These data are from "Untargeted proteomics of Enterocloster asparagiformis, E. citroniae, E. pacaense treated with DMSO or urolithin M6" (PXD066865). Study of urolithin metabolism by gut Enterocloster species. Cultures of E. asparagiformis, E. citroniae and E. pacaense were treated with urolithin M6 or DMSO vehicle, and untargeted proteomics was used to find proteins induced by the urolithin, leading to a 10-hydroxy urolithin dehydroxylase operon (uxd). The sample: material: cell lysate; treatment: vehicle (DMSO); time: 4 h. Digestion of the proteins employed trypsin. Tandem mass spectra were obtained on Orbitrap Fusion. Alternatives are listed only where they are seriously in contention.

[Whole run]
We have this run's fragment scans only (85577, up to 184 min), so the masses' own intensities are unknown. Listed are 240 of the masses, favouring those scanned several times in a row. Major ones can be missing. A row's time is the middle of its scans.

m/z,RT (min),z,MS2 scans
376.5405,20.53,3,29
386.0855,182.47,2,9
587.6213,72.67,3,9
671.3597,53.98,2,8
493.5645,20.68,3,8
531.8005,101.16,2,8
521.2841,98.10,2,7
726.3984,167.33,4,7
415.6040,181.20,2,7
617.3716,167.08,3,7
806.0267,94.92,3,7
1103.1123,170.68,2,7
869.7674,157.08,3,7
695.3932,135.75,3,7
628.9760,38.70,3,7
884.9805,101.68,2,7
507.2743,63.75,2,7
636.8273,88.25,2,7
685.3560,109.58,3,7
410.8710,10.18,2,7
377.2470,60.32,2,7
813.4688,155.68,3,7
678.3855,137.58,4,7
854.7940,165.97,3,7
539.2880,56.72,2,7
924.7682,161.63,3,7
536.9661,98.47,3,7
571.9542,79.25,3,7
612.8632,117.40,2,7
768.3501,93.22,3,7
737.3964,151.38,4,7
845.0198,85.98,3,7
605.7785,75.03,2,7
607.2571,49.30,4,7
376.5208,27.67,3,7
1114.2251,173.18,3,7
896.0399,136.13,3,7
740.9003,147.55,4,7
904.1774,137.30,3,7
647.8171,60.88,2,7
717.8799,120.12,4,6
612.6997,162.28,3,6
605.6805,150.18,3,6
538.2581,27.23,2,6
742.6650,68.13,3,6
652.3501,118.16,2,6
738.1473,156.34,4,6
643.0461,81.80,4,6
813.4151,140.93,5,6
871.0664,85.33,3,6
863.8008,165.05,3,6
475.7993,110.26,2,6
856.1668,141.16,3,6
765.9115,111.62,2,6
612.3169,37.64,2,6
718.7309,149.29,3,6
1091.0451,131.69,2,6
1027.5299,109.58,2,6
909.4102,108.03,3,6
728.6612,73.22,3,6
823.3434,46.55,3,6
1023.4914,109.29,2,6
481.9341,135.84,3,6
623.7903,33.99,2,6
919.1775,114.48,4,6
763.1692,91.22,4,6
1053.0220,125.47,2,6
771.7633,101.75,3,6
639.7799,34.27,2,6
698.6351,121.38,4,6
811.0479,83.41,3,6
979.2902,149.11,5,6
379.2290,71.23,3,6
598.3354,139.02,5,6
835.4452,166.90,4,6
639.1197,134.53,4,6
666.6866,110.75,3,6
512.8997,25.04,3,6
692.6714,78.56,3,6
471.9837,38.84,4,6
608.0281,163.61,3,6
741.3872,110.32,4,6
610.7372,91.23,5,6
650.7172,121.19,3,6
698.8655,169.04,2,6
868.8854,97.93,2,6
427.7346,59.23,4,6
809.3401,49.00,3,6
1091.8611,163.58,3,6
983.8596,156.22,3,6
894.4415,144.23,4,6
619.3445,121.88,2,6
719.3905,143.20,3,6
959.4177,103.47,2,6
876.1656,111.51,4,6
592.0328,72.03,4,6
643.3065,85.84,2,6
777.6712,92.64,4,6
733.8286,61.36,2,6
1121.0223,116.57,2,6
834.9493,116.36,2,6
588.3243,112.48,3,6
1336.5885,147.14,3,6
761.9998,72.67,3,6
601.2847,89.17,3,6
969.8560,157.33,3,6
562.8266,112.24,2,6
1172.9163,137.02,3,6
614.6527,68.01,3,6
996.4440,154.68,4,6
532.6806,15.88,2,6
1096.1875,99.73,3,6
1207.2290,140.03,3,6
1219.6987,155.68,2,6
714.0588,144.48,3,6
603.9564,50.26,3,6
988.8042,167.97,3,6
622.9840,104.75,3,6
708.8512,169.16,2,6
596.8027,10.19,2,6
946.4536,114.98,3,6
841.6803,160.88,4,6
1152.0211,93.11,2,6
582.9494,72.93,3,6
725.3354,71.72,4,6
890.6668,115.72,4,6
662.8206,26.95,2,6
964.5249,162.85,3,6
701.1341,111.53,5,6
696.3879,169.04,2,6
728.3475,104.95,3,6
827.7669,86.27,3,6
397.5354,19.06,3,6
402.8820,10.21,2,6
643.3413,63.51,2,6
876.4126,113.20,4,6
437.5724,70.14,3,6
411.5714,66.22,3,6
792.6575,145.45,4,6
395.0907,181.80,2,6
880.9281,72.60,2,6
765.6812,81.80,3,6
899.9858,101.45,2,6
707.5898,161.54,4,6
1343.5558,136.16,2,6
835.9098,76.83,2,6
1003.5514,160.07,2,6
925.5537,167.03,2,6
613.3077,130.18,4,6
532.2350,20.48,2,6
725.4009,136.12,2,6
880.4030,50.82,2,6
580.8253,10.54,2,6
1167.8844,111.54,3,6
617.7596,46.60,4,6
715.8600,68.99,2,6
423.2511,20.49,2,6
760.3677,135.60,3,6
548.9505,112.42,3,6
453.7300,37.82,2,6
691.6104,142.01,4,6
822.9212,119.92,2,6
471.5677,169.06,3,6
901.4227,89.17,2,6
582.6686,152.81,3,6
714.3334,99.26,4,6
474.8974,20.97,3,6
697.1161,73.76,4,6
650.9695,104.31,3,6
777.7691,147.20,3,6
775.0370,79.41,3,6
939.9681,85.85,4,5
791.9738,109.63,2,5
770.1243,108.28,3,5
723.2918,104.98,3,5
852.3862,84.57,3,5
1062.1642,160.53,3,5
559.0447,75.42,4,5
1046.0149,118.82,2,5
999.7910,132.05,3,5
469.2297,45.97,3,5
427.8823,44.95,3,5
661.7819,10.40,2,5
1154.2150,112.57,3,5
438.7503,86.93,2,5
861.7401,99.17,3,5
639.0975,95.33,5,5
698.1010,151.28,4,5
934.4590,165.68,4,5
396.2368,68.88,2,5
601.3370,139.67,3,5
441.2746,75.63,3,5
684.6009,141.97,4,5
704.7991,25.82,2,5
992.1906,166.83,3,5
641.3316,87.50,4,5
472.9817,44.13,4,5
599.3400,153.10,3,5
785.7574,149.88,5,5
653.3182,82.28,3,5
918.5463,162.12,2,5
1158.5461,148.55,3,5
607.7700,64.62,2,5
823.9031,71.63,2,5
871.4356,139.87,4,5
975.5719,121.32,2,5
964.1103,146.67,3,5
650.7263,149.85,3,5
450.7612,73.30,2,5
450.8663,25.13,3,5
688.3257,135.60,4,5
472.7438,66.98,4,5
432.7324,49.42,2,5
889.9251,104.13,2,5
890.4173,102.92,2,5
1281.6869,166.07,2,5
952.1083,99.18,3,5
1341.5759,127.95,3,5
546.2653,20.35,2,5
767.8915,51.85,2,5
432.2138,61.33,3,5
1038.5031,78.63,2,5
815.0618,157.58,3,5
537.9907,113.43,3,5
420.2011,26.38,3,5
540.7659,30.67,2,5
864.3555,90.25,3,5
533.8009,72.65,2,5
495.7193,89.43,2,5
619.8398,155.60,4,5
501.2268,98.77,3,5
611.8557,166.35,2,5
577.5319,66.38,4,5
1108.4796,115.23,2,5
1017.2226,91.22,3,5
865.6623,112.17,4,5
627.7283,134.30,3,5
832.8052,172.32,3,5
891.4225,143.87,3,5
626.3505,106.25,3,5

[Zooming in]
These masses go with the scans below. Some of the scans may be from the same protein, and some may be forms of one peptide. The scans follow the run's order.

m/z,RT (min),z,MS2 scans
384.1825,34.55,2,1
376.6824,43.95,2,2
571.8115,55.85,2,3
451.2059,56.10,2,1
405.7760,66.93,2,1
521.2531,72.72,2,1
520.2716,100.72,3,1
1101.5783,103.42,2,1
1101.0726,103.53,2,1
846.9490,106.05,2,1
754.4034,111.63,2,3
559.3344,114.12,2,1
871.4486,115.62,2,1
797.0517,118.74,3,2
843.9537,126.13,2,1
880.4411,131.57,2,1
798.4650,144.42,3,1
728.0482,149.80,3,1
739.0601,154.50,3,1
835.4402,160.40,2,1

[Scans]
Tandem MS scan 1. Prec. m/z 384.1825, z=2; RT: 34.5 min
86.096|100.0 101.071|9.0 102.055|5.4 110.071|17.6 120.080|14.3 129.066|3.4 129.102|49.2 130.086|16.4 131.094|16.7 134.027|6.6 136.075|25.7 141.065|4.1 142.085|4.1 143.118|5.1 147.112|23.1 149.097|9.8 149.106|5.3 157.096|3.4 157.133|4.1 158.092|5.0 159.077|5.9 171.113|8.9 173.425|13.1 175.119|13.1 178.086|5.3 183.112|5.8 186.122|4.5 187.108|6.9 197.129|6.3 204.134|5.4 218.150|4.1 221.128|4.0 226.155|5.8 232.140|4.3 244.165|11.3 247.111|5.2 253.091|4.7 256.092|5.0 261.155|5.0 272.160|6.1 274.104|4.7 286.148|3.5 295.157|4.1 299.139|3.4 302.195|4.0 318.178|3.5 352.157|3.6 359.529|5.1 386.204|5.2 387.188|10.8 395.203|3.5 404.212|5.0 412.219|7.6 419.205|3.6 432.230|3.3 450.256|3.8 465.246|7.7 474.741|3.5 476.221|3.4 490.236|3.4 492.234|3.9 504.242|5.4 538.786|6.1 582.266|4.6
Candidate sequences: unassigned

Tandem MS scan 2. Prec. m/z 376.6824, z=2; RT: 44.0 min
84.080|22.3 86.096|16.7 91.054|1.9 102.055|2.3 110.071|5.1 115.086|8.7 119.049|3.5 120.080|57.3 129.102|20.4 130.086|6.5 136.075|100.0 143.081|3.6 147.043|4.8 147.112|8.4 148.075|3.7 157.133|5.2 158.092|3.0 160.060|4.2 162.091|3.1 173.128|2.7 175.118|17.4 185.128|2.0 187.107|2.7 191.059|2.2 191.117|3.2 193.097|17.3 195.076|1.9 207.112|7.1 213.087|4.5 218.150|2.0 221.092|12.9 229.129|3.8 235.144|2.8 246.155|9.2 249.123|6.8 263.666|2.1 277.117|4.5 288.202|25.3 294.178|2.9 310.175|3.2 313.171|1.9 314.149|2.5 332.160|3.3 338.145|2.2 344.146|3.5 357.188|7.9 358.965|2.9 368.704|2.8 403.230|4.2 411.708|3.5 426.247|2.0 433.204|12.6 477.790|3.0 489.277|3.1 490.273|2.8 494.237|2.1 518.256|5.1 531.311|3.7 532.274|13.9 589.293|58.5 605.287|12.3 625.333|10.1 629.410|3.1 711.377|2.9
Candidate sequences: no confident match

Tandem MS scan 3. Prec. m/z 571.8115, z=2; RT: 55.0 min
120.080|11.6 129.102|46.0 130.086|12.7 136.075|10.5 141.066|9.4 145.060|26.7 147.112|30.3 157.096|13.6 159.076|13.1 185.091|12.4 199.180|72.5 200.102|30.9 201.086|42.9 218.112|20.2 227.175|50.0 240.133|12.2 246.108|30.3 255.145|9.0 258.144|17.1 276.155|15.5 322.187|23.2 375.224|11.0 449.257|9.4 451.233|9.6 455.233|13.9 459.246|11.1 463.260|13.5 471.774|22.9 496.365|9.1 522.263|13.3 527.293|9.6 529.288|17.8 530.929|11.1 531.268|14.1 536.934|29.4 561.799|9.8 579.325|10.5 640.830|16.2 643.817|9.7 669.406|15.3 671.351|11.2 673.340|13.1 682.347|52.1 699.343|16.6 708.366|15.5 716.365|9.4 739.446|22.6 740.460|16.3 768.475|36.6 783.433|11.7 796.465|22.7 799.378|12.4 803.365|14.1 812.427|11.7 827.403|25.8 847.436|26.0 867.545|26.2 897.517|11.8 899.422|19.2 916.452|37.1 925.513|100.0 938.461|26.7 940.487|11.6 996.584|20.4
Candidate sequences:
* ILIRQDGEQA (99%)
Protein: Uridine phosphorylase (udp, C0D3M2, [Clostridium] asparagiforme)
Matched peaks: 199.180 [a2+] | 200.102 [y2-H2O+] | 201.086 [y2-NH3+] | 218.112 [y2+] | 227.175 [b2+] | 463.260 [b8++] | 496.365 [b4+] | 527.293 [b9++] | 739.446 [b6+] | 768.475 [a7+] | 796.465 [b7+] | 803.365 [y7+] | 897.517 [a8+] | 899.422 [y8-NH3+] | 916.452 [y8+] | 925.513 [b8+]

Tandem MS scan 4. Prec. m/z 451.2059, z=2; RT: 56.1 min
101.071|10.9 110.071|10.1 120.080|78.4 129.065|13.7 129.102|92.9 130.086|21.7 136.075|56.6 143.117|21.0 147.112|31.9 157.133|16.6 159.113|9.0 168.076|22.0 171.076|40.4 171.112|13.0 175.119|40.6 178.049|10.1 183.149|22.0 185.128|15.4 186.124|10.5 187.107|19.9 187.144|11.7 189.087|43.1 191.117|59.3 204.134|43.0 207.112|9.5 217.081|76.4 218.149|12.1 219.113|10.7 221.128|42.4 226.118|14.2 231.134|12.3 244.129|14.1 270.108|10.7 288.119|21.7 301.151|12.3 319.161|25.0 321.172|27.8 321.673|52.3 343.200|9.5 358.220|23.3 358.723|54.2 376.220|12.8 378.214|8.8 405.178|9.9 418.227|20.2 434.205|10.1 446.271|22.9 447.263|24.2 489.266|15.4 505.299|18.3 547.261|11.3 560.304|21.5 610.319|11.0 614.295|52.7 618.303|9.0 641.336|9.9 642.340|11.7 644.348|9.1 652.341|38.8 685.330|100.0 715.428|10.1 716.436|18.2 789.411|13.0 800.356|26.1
Candidate sequences:
* TDAYFER (90%)
Protein: Inositol-1-monophosphatase (GPL26_26400, A0AA41FKD7, Enterocloster citroniae)
Matched peaks: 120.080 [imm(F)] | 136.075 [imm(Y)] | 175.119 [y1+] | 189.087 [a2+] | 217.081 [b2+] | 270.108 [b3-H2O+] | 288.119 [b3+] | 434.205 [y3-NH3+] | 614.295 [y4+] | 685.330 [y5+] | 800.356 [y6+]

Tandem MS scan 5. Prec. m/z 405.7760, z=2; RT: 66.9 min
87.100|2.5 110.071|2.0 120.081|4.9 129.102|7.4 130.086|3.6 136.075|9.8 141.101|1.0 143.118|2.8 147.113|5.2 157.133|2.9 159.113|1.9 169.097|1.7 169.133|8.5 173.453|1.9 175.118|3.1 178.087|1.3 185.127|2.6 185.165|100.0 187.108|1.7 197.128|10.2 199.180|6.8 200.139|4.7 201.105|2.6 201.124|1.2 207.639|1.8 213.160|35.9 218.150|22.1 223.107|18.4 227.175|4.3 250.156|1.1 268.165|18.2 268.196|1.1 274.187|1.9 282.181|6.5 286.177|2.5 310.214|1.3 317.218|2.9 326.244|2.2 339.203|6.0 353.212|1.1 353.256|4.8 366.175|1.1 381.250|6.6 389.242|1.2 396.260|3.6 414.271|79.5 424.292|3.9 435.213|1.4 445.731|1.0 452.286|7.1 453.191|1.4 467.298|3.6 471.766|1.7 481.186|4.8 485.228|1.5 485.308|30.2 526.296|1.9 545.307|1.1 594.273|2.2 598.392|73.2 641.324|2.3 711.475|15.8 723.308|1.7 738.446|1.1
Candidate sequences:
* VLLAPVAK (99%)
Protein: Uncharacterized protein (AIM24 family) (ABID13_000839, A0ABV2FT56, Enterocloster citroniae)
Matched peaks: 129.102 [y1-H2O+] | 130.086 [y1-NH3+] | 141.101 [int AP-CO] | 147.113 [y1+] | 157.133 [int LA-CO] | 169.097 [int AP] | 169.133 [int PV-CO] | 185.127 [int LA] | 185.165 [a2+] | 197.128 [int PV] | 199.180 [int LL-CO] | 200.139 [y2-H2O+] | 201.124 [y2-NH3+] | 207.639 [y4++] | 213.160 [b2+] | 218.150 [y2+] | 227.175 [int LL] | 268.165 [int APV] | 282.181 [int LAP] | 317.218 [y3+] | 326.244 [b3+] | 339.203 [int APVA] | 381.250 [int LAPV] | 396.260 [y4-H2O+] | 414.271 [y4+] | 485.308 [y5+] | 598.392 [y6+] | 711.475 [y7+]

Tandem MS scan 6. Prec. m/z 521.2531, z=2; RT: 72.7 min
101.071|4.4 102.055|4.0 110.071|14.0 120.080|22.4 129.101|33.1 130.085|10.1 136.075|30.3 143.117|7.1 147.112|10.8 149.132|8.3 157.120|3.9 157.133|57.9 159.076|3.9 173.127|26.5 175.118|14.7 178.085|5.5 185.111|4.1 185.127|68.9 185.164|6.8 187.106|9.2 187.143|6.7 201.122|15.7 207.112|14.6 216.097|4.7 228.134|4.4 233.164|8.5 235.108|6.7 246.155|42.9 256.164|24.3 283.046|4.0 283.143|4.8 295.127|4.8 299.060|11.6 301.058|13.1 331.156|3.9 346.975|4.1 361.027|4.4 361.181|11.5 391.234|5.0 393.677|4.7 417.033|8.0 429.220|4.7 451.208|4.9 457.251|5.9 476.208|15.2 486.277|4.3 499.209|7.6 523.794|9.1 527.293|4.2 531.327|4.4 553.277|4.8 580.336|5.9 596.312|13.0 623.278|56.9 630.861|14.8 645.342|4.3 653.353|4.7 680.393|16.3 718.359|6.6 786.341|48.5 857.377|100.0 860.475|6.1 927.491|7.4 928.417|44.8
Candidate sequences:
* IAAYFDDAR (99%)
Protein: Uridine phosphorylase (udp, C0D3M2, [Clostridium] asparagiforme)
Matched peaks: 120.080 [imm(F)] | 136.075 [imm(Y)] | 157.133 [a2+] | 175.118 [y1+] | 185.127 [b2+] | 207.112 [int AY-CO] | 235.108 [int AY] | 246.155 [y2+] | 256.164 [b3+] | 361.181 [y3+] | 393.677 [y6++] | 476.208 [y4+] | 623.278 [y5+] | 786.341 [y6+] | 857.377 [y7+] | 928.417 [y8+]

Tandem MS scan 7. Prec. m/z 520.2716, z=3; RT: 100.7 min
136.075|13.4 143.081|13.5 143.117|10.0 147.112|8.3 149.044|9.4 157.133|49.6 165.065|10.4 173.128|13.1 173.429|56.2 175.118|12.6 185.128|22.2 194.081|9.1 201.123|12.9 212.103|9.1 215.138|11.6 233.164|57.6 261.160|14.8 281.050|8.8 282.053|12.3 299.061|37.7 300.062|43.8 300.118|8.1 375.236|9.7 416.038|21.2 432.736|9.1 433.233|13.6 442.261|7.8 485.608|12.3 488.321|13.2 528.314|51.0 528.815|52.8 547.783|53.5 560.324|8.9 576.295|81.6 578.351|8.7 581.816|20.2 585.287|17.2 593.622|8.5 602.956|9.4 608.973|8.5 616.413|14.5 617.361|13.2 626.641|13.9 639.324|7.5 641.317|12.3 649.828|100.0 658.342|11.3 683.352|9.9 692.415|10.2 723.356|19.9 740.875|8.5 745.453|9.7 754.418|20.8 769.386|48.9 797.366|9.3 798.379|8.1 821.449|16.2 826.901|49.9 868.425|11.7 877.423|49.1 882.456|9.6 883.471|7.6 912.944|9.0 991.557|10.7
Candidate sequences:
* LFFGPDQHELSIR (99%)
Protein: GntR family transcriptional regulator (ABID13_000156, A0A3E2VFA2, Enterocloster citroniae)
Matched peaks: 175.118 [y1+] | 233.164 [a2+] | 261.160 [b2+] | 375.236 [y3+] | 432.736 [y7-H2O++] | 433.233 [y7-NH3++] | 488.321 [y4+] | 547.783 [y9++] | 576.295 [y10++] | 617.361 [y5+] | 641.317 [y11-NH3++] | 649.828 [y11++] | 723.356 [y12++] | 754.418 [y6+]

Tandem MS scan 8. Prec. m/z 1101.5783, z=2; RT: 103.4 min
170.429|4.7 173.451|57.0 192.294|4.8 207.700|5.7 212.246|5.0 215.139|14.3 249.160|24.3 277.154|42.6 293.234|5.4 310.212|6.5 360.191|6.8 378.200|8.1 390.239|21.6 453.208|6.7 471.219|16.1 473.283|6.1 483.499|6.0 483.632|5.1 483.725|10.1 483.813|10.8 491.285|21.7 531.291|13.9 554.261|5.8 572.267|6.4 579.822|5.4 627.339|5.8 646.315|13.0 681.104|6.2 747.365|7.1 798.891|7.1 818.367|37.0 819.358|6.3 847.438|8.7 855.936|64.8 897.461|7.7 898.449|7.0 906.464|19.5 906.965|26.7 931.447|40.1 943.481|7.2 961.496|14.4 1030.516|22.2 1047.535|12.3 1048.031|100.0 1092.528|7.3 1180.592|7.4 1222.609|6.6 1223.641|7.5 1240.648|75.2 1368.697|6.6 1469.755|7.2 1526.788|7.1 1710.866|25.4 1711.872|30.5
Candidate sequences:
* LYITPSGTQPIVLGDDGQQAK isolated at M+1 (99%)
Protein: Uncharacterized protein (WMQ36_14720, A0ABV1D921, Enterocloster hominis)
Matched peaks: 215.139 [int IT] | 249.160 [a2+] | 277.154 [b2+] | 310.212 [int PIV] | 360.191 [int YIT-H2O] | 378.200 [int YIT] | 390.239 [b3+] | 471.219 [int PSGTQ] | 473.283 [b4-H2O+] | 491.285 [b4+] | 531.291 [y5+] | 646.315 [y6+] | 798.891 [y16-NH3++] | 818.367 [y8+] | 855.936 [y17++] | 897.461 [y18-H2O++] | 906.464 [y18++] | 906.965 [y18++ iso1] | 931.447 [y9+] | 943.481 [b9-H2O+] | 961.496 [b9+] | 1030.516 [y10+] | 1223.641 [y12-NH3+] | 1240.648 [y12+] | 1368.697 [y13+] | 1469.755 [y14+] | 1526.788 [y15+] | 1710.866 [y17+] | 1711.872 [y17+ iso1]

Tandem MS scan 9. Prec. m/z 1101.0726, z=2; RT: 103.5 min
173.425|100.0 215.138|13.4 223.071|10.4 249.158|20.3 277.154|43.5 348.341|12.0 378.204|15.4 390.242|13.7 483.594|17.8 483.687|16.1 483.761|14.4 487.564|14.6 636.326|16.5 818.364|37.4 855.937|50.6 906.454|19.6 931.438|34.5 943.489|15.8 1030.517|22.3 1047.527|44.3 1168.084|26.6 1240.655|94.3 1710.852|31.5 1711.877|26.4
Candidate sequences:
* LYITPSGTQPIVLGDDGQQAK (90%)
Protein: Uncharacterized protein (WMQ36_14720, A0ABV1D921, Enterocloster hominis)
Matched peaks: 215.138 [int IT] | 249.158 [a2+] | 277.154 [b2+] | 378.204 [int YIT] | 390.242 [b3+] | 818.364 [y8+] | 855.937 [y17++] | 906.454 [y18++] | 931.438 [y9+] | 943.489 [b9-H2O+] | 1030.517 [y10+] | 1240.655 [y12+] | 1710.852 [y17+]

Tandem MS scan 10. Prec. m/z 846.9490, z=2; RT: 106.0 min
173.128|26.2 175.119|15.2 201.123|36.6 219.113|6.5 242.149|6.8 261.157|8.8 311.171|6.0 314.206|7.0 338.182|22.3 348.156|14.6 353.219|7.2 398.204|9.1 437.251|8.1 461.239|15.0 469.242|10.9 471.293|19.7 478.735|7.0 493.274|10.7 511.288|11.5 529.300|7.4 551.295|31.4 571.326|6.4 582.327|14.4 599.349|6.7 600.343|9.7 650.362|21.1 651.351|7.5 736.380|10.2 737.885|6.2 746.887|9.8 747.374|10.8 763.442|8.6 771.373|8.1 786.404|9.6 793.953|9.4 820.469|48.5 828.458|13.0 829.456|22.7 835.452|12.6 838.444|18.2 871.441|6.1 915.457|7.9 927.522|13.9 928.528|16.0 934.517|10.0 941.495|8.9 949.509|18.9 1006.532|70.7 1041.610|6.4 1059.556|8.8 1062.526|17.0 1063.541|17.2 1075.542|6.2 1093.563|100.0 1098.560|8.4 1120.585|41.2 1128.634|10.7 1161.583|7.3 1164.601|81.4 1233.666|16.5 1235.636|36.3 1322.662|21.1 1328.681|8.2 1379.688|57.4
Candidate sequences:
* SLIGSAASGEGLVNVYR (99%)
Protein: Uncharacterized protein (AIM24 family) (ABID13_000839, A0ABV2FT56, Enterocloster citroniae)
Matched peaks: 173.128 [a2+] | 175.119 [y1+] | 201.123 [b2+] | 314.206 [b3+] | 338.182 [y2+] | 353.219 [b4-H2O+] | 437.251 [y3+] | 511.288 [b6-H2O+] | 529.300 [b6+] | 551.295 [y4+] | 582.327 [b7-H2O+] | 650.362 [y5+] | 737.885 [y15-H2O++] | 746.887 [y15++] | 763.442 [y6+] | 820.469 [y7+] | 838.444 [p-NH3++] | 949.509 [y8+] | 1006.532 [y9+] | 1075.542 [y10-H2O+] | 1093.563 [y10+] | 1164.601 [y11+] | 1235.636 [y12+] | 1322.662 [y13+] | 1379.688 [y14+]

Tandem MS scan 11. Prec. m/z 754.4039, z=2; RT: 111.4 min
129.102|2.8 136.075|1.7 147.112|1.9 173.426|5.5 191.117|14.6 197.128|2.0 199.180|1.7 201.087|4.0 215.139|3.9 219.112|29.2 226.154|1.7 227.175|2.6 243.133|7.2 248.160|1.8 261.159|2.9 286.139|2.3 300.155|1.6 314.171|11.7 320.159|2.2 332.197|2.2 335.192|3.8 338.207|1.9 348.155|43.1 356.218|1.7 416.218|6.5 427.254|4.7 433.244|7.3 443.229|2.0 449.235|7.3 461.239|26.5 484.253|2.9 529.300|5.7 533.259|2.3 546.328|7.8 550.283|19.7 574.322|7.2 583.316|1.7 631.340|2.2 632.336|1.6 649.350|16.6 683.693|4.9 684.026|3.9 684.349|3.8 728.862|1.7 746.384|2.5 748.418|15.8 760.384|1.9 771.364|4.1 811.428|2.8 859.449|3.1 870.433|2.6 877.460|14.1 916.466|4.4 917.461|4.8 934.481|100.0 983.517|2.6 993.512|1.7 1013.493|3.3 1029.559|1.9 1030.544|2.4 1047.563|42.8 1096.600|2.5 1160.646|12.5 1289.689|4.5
Candidate sequences: unidentified

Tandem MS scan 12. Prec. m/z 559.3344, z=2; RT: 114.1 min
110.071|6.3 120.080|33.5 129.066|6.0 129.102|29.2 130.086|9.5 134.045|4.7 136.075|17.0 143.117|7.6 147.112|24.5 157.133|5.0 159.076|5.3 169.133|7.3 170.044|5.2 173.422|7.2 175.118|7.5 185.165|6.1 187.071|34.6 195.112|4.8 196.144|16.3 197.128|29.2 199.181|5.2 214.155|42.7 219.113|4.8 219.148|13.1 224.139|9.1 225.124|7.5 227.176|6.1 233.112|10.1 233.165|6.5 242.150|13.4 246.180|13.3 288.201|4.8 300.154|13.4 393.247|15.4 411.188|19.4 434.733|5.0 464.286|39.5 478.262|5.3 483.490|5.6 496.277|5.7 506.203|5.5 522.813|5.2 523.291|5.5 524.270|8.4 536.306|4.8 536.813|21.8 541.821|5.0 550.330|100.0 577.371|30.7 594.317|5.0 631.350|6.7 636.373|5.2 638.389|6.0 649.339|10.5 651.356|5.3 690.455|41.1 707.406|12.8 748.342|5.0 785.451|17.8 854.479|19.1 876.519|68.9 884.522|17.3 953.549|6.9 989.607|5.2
Candidate sequences:
* QIGELIAFVK (99%)
Protein: Aluminum resistance protein (CLOSTASPAR_06087, C0D9Y7, [Clostridium] asparagiforme)
Matched peaks: 120.080 [imm(F)] | 129.102 [y1-H2O+] | 130.086 [y1-NH3+] | 147.112 [y1+] | 159.076 [int GE-CO] | 187.071 [int GE] | 199.181 [int LI-CO] | 214.155 [a2+] | 219.113 [int AF] | 224.139 [b2-H2O+] | 225.124 [b2-NH3+] | 227.176 [int LI] | 242.150 [b2+] | 246.180 [y2+] | 300.154 [int IGE] | 393.247 [y3+] | 411.188 [b4-NH3+] | 464.286 [y4+] | 523.291 [b5-H2O+] | 524.270 [b5-NH3+] | 550.330 [p-H2O++] | 577.371 [y5+] | 636.373 [b6-H2O+] | 690.455 [y6+] | 707.406 [b7-H2O+] | 854.479 [b8-H2O+] | 876.519 [y8+] | 953.549 [b9-H2O+] | 989.607 [y9+]

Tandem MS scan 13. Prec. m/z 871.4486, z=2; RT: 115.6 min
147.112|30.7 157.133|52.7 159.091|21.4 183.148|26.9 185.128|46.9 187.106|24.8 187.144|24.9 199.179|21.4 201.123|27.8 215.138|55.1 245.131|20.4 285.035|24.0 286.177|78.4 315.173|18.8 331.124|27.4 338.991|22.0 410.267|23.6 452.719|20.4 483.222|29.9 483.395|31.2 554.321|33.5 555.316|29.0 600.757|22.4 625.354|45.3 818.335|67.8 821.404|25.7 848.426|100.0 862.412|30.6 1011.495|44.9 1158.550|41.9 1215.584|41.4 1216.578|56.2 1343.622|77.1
Candidate sequences:
* TLAIGAGFYPVYQEGR (90%)
Protein: ABC transporter, solute-binding protein (CLOSTASPAR_02022, C0CYE6, [Clostridium] asparagiforme)
Matched peaks: 187.144 [a2+] | 215.138 [b2+] | 286.177 [b3+] | 848.426 [y7+] | 1011.495 [y8+] | 1158.550 [y9+] | 1215.584 [y10+] | 1216.578 [y10+ iso1] | 1343.622 [y12+]

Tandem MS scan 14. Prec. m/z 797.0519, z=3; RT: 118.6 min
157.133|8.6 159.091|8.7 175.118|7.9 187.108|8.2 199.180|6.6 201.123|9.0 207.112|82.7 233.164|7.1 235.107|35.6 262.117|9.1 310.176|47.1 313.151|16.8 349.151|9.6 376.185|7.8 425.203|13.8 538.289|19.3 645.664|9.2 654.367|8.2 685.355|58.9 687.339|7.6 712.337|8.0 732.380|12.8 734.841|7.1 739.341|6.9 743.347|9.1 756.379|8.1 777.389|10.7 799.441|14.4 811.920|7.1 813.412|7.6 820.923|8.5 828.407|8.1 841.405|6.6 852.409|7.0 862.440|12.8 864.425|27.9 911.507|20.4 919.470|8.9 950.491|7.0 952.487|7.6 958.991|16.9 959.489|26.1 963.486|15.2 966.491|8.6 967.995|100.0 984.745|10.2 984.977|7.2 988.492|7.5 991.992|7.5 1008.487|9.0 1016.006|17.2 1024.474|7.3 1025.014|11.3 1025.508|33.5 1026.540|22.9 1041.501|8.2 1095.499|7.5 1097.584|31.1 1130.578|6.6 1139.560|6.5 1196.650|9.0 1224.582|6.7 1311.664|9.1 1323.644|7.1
Candidate sequences: unidentified

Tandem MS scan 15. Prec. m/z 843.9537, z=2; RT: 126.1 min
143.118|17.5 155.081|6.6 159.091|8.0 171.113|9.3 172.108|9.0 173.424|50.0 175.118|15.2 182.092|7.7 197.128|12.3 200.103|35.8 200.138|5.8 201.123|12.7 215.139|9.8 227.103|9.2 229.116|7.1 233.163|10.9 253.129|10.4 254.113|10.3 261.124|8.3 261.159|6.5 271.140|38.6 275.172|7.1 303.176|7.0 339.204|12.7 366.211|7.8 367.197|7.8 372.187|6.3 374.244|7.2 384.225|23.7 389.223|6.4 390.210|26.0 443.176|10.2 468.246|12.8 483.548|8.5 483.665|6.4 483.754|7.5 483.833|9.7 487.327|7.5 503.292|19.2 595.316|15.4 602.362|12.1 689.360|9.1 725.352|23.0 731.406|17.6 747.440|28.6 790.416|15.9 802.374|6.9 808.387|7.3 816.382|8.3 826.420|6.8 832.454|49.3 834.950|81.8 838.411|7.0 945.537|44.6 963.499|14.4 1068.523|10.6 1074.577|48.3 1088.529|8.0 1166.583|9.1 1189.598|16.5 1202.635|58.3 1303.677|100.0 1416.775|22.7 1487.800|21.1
Candidate sequences:
* QAAITQEITEVISGAR (99%)
Protein: ATP synthase gamma chain (atpG, C0DBM0, [Clostridium] asparagiforme)
Matched peaks: 172.108 [a2+] | 175.118 [y1+] | 182.092 [b2-H2O+] | 197.128 [int IT-H2O] | 200.103 [b2+] | 201.123 [int IS] | 215.139 [int IT] | 229.116 [int EV] | 253.129 [b3-H2O+] | 254.113 [b3-NH3+] | 271.140 [b3+] | 303.176 [y3+] | 366.211 [b4-H2O+] | 367.197 [b4-NH3+] | 384.225 [b4+] | 390.210 [y4+] | 468.246 [b5-NH3+] | 503.292 [y5+] | 595.316 [b6-H2O+] | 602.362 [y6+] | 725.352 [b7-NH3+] | 731.406 [y7+] | 832.454 [y8+] | 834.950 [p-H2O++] | 945.537 [y9+] | 1068.523 [b10-NH3+] | 1074.577 [y10+] | 1202.635 [y11+] | 1303.677 [y12+] | 1416.775 [y13+] | 1487.800 [y14+]

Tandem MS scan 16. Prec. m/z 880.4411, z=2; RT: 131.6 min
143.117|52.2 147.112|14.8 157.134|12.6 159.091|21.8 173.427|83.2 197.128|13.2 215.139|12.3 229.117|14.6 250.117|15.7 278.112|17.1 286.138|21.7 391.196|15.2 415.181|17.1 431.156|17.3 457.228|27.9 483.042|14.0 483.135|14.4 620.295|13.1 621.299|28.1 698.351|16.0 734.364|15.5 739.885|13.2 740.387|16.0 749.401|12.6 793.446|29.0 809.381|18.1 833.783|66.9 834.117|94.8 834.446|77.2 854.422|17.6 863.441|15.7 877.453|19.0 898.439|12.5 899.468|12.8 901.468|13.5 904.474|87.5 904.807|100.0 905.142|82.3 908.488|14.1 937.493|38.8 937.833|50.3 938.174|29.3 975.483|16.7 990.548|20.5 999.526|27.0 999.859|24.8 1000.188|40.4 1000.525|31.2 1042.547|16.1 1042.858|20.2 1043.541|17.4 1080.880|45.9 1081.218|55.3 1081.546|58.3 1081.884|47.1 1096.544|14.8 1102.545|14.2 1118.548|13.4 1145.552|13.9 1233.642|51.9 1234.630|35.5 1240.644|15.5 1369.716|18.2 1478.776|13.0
Candidate sequences:
* NYLESYLSTAEASIAK (75%)
* none of these (25%)
Protein: Stage 0 sporulation protein A homolog (ABID13_001472, A0ABV2FUY7, Enterocloster citroniae), if the peptide is right
Matched peaks: 147.112 [y1+] | 250.117 [a2+] | 278.112 [b2+] | 391.196 [b3+] | 877.453 [y9+] | 990.548 [y10+] | 1240.644 [y12+]

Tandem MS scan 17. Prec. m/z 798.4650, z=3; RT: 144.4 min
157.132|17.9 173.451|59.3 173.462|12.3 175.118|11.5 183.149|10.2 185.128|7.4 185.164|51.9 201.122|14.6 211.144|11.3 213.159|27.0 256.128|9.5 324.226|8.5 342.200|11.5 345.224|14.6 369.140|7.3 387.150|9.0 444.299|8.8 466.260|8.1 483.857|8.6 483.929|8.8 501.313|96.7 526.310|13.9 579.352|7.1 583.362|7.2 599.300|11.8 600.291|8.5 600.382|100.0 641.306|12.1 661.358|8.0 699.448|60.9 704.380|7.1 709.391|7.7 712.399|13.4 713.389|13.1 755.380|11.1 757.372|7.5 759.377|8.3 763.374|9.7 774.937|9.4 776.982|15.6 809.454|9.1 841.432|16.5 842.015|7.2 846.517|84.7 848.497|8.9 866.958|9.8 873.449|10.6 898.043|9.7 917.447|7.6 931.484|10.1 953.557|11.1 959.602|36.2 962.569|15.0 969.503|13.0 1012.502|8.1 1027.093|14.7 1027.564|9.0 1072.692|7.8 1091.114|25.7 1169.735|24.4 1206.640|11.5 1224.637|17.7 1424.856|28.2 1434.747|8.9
Candidate sequences:
* LVEEQLEKPGTPLLFVVGVLGR (99%)
Protein: ATP synthase gamma chain (atpG, C0DBM0, [Clostridium] asparagiforme)
Matched peaks: 175.118 [y1+] | 183.149 [int PL-CO] | 185.164 [a2+] | 211.144 [int PL] | 213.159 [b2+] | 256.128 [int PGT] | 324.226 [int PLL] | 342.200 [b3+] | 345.224 [y3+] | 369.140 [int EEQ-H2O] | 387.150 [int EEQ] | 444.299 [y4+] | 501.313 [y5+] | 579.352 [int PGTPLL] | 583.362 [y6-NH3+] | 599.300 [b5+] | 600.382 [y6+] | 661.358 [b12++] | 699.448 [y7+] | 776.982 [y15++] | 841.432 [b7+] | 846.517 [y8+] | 898.043 [y17++] | 953.557 [y18-NH3++] | 959.602 [y9+] | 1072.692 [y10+] | 1091.114 [y20++] | 1169.735 [y11+] | 1206.640 [b11-H2O+] | 1224.637 [b11+] | 1424.856 [y14+]

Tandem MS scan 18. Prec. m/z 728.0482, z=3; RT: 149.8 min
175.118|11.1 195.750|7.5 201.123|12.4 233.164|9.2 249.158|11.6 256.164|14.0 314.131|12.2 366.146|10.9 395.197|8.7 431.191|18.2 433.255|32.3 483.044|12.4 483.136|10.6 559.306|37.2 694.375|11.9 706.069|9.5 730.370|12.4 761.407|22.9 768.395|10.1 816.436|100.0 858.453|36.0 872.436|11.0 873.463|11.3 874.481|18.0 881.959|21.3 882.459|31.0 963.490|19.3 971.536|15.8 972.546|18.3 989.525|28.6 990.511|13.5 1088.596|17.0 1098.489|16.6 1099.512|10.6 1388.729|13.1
Candidate sequences: no peptide assigned

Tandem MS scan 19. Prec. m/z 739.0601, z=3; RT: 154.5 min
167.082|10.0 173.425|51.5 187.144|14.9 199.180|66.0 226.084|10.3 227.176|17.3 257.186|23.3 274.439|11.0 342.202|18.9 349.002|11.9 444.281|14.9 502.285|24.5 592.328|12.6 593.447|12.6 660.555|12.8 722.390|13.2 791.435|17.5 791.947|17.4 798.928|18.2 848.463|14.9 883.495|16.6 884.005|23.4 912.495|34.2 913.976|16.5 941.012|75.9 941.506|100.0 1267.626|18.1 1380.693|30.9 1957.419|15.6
Candidate sequences: unassigned

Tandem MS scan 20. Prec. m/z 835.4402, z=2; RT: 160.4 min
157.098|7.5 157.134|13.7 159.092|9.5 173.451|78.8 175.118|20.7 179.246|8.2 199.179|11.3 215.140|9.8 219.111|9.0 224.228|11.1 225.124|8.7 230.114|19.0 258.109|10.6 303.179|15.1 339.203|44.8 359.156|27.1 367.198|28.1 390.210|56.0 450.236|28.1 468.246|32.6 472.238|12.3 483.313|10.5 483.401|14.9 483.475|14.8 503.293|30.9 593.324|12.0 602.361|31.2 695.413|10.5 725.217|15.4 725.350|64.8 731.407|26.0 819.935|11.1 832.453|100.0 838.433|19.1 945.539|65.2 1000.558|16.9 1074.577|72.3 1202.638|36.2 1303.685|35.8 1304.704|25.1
Against scan 15, the neutral mass is about 17.03 Da lighter. Recurring here: that scan's y5+, y6+, y7+, y8+, y9+, y10+, y11+ and y12+. Shifted by that mass: scan 15's b4+ to 367.198.
Candidate sequences:
* [-17.0265]-QAAITQEITEVISGAR (99%)
Protein: ATP synthase gamma chain (atpG, C0DBM0, [Clostridium] asparagiforme)
Matched peaks: 175.118 [y1+] | 215.140 [int IT] | 230.114 [int TQ] | 258.109 [int QE] | 303.179 [y3+] | 339.203 [a4+] | 359.156 [int TQE] | 367.198 [b4+] | 390.210 [y4+] | 450.236 [b5-H2O+] | 468.246 [b5+] | 472.238 [int ITQE] | 503.293 [y5+] | 602.361 [y6+] | 725.350 [b7+] | 731.407 [y7+] | 832.453 [y8+] | 838.433 [b8+] | 945.539 [y9+] | 1074.577 [y10+] | 1202.638 [y11+] | 1303.685 [y12+]

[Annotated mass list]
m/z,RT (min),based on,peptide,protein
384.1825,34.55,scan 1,not assigned,-
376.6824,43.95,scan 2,not assigned,-
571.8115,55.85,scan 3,ILIRQDGEQA,udp
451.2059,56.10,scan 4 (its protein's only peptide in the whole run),TDAYFER,Inositol-1-monophosphatase (A0AA41FKD7) (rests on one peptide)
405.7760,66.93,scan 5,VLLAPVAK,Uncharacterized protein (AIM24 family) (A0ABV2FT56)
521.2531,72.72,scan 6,IAAYFDDAR,udp
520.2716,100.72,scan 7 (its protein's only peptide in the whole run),LFFGPDQHELSIR,GntR family transcriptional regulator (A0A3E2VFA2) (rests on one peptide)
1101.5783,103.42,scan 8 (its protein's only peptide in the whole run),LYITPSGTQPIVLGDDGQQAK isolated at M+1,Uncharacterized protein (A0ABV1D921) (rests on one peptide)
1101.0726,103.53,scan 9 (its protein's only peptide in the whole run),LYITPSGTQPIVLGDDGQQAK,Uncharacterized protein (A0ABV1D921) (rests on one peptide)
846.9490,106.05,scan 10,SLIGSAASGEGLVNVYR,Uncharacterized protein (AIM24 family) (A0ABV2FT56)
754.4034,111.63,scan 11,not assigned,-
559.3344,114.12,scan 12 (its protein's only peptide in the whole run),QIGELIAFVK,Aluminum resistance protein (C0D9Y7) (rests on one peptide)
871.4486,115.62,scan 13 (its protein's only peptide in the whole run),TLAIGAGFYPVYQEGR,"ABC transporter, solute-binding protein (C0CYE6) (rests on one peptide)"
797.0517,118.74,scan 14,not assigned,-
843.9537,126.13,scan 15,QAAITQEITEVISGAR,atpG
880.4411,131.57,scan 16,NYLESYLSTAEASIAK (uncertain),"Stage 0 sporulation protein A homolog (A0ABV2FUY7), if the peptide is right"
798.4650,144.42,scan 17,LVEEQLEKPGTPLLFVVGVLGR,atpG
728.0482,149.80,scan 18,not assigned,-
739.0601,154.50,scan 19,not assigned,-
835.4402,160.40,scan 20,[-17.0265]-QAAITQEITEVISGAR,atpG

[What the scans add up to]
- Scans 3 and 6: 2 peptides of Uridine phosphorylase (udp, C0D3M2, [Clostridium] asparagiforme). These scans cover residues 39-47 and 253-262 of its 262 residues.
- Scans 5 and 10: 2 peptides of Uncharacterized protein (AIM24 family) (ABID13_000839, A0ABV2FT56, Enterocloster citroniae). These scans cover residues 225-241 and 246-253 of its 253 residues.
- Scans 15, 17 and 20: 2 peptides of ATP synthase gamma chain (atpG, C0DBM0, [Clostridium] asparagiforme). These scans cover residues 103-124 and 272-287 of its 293 residues.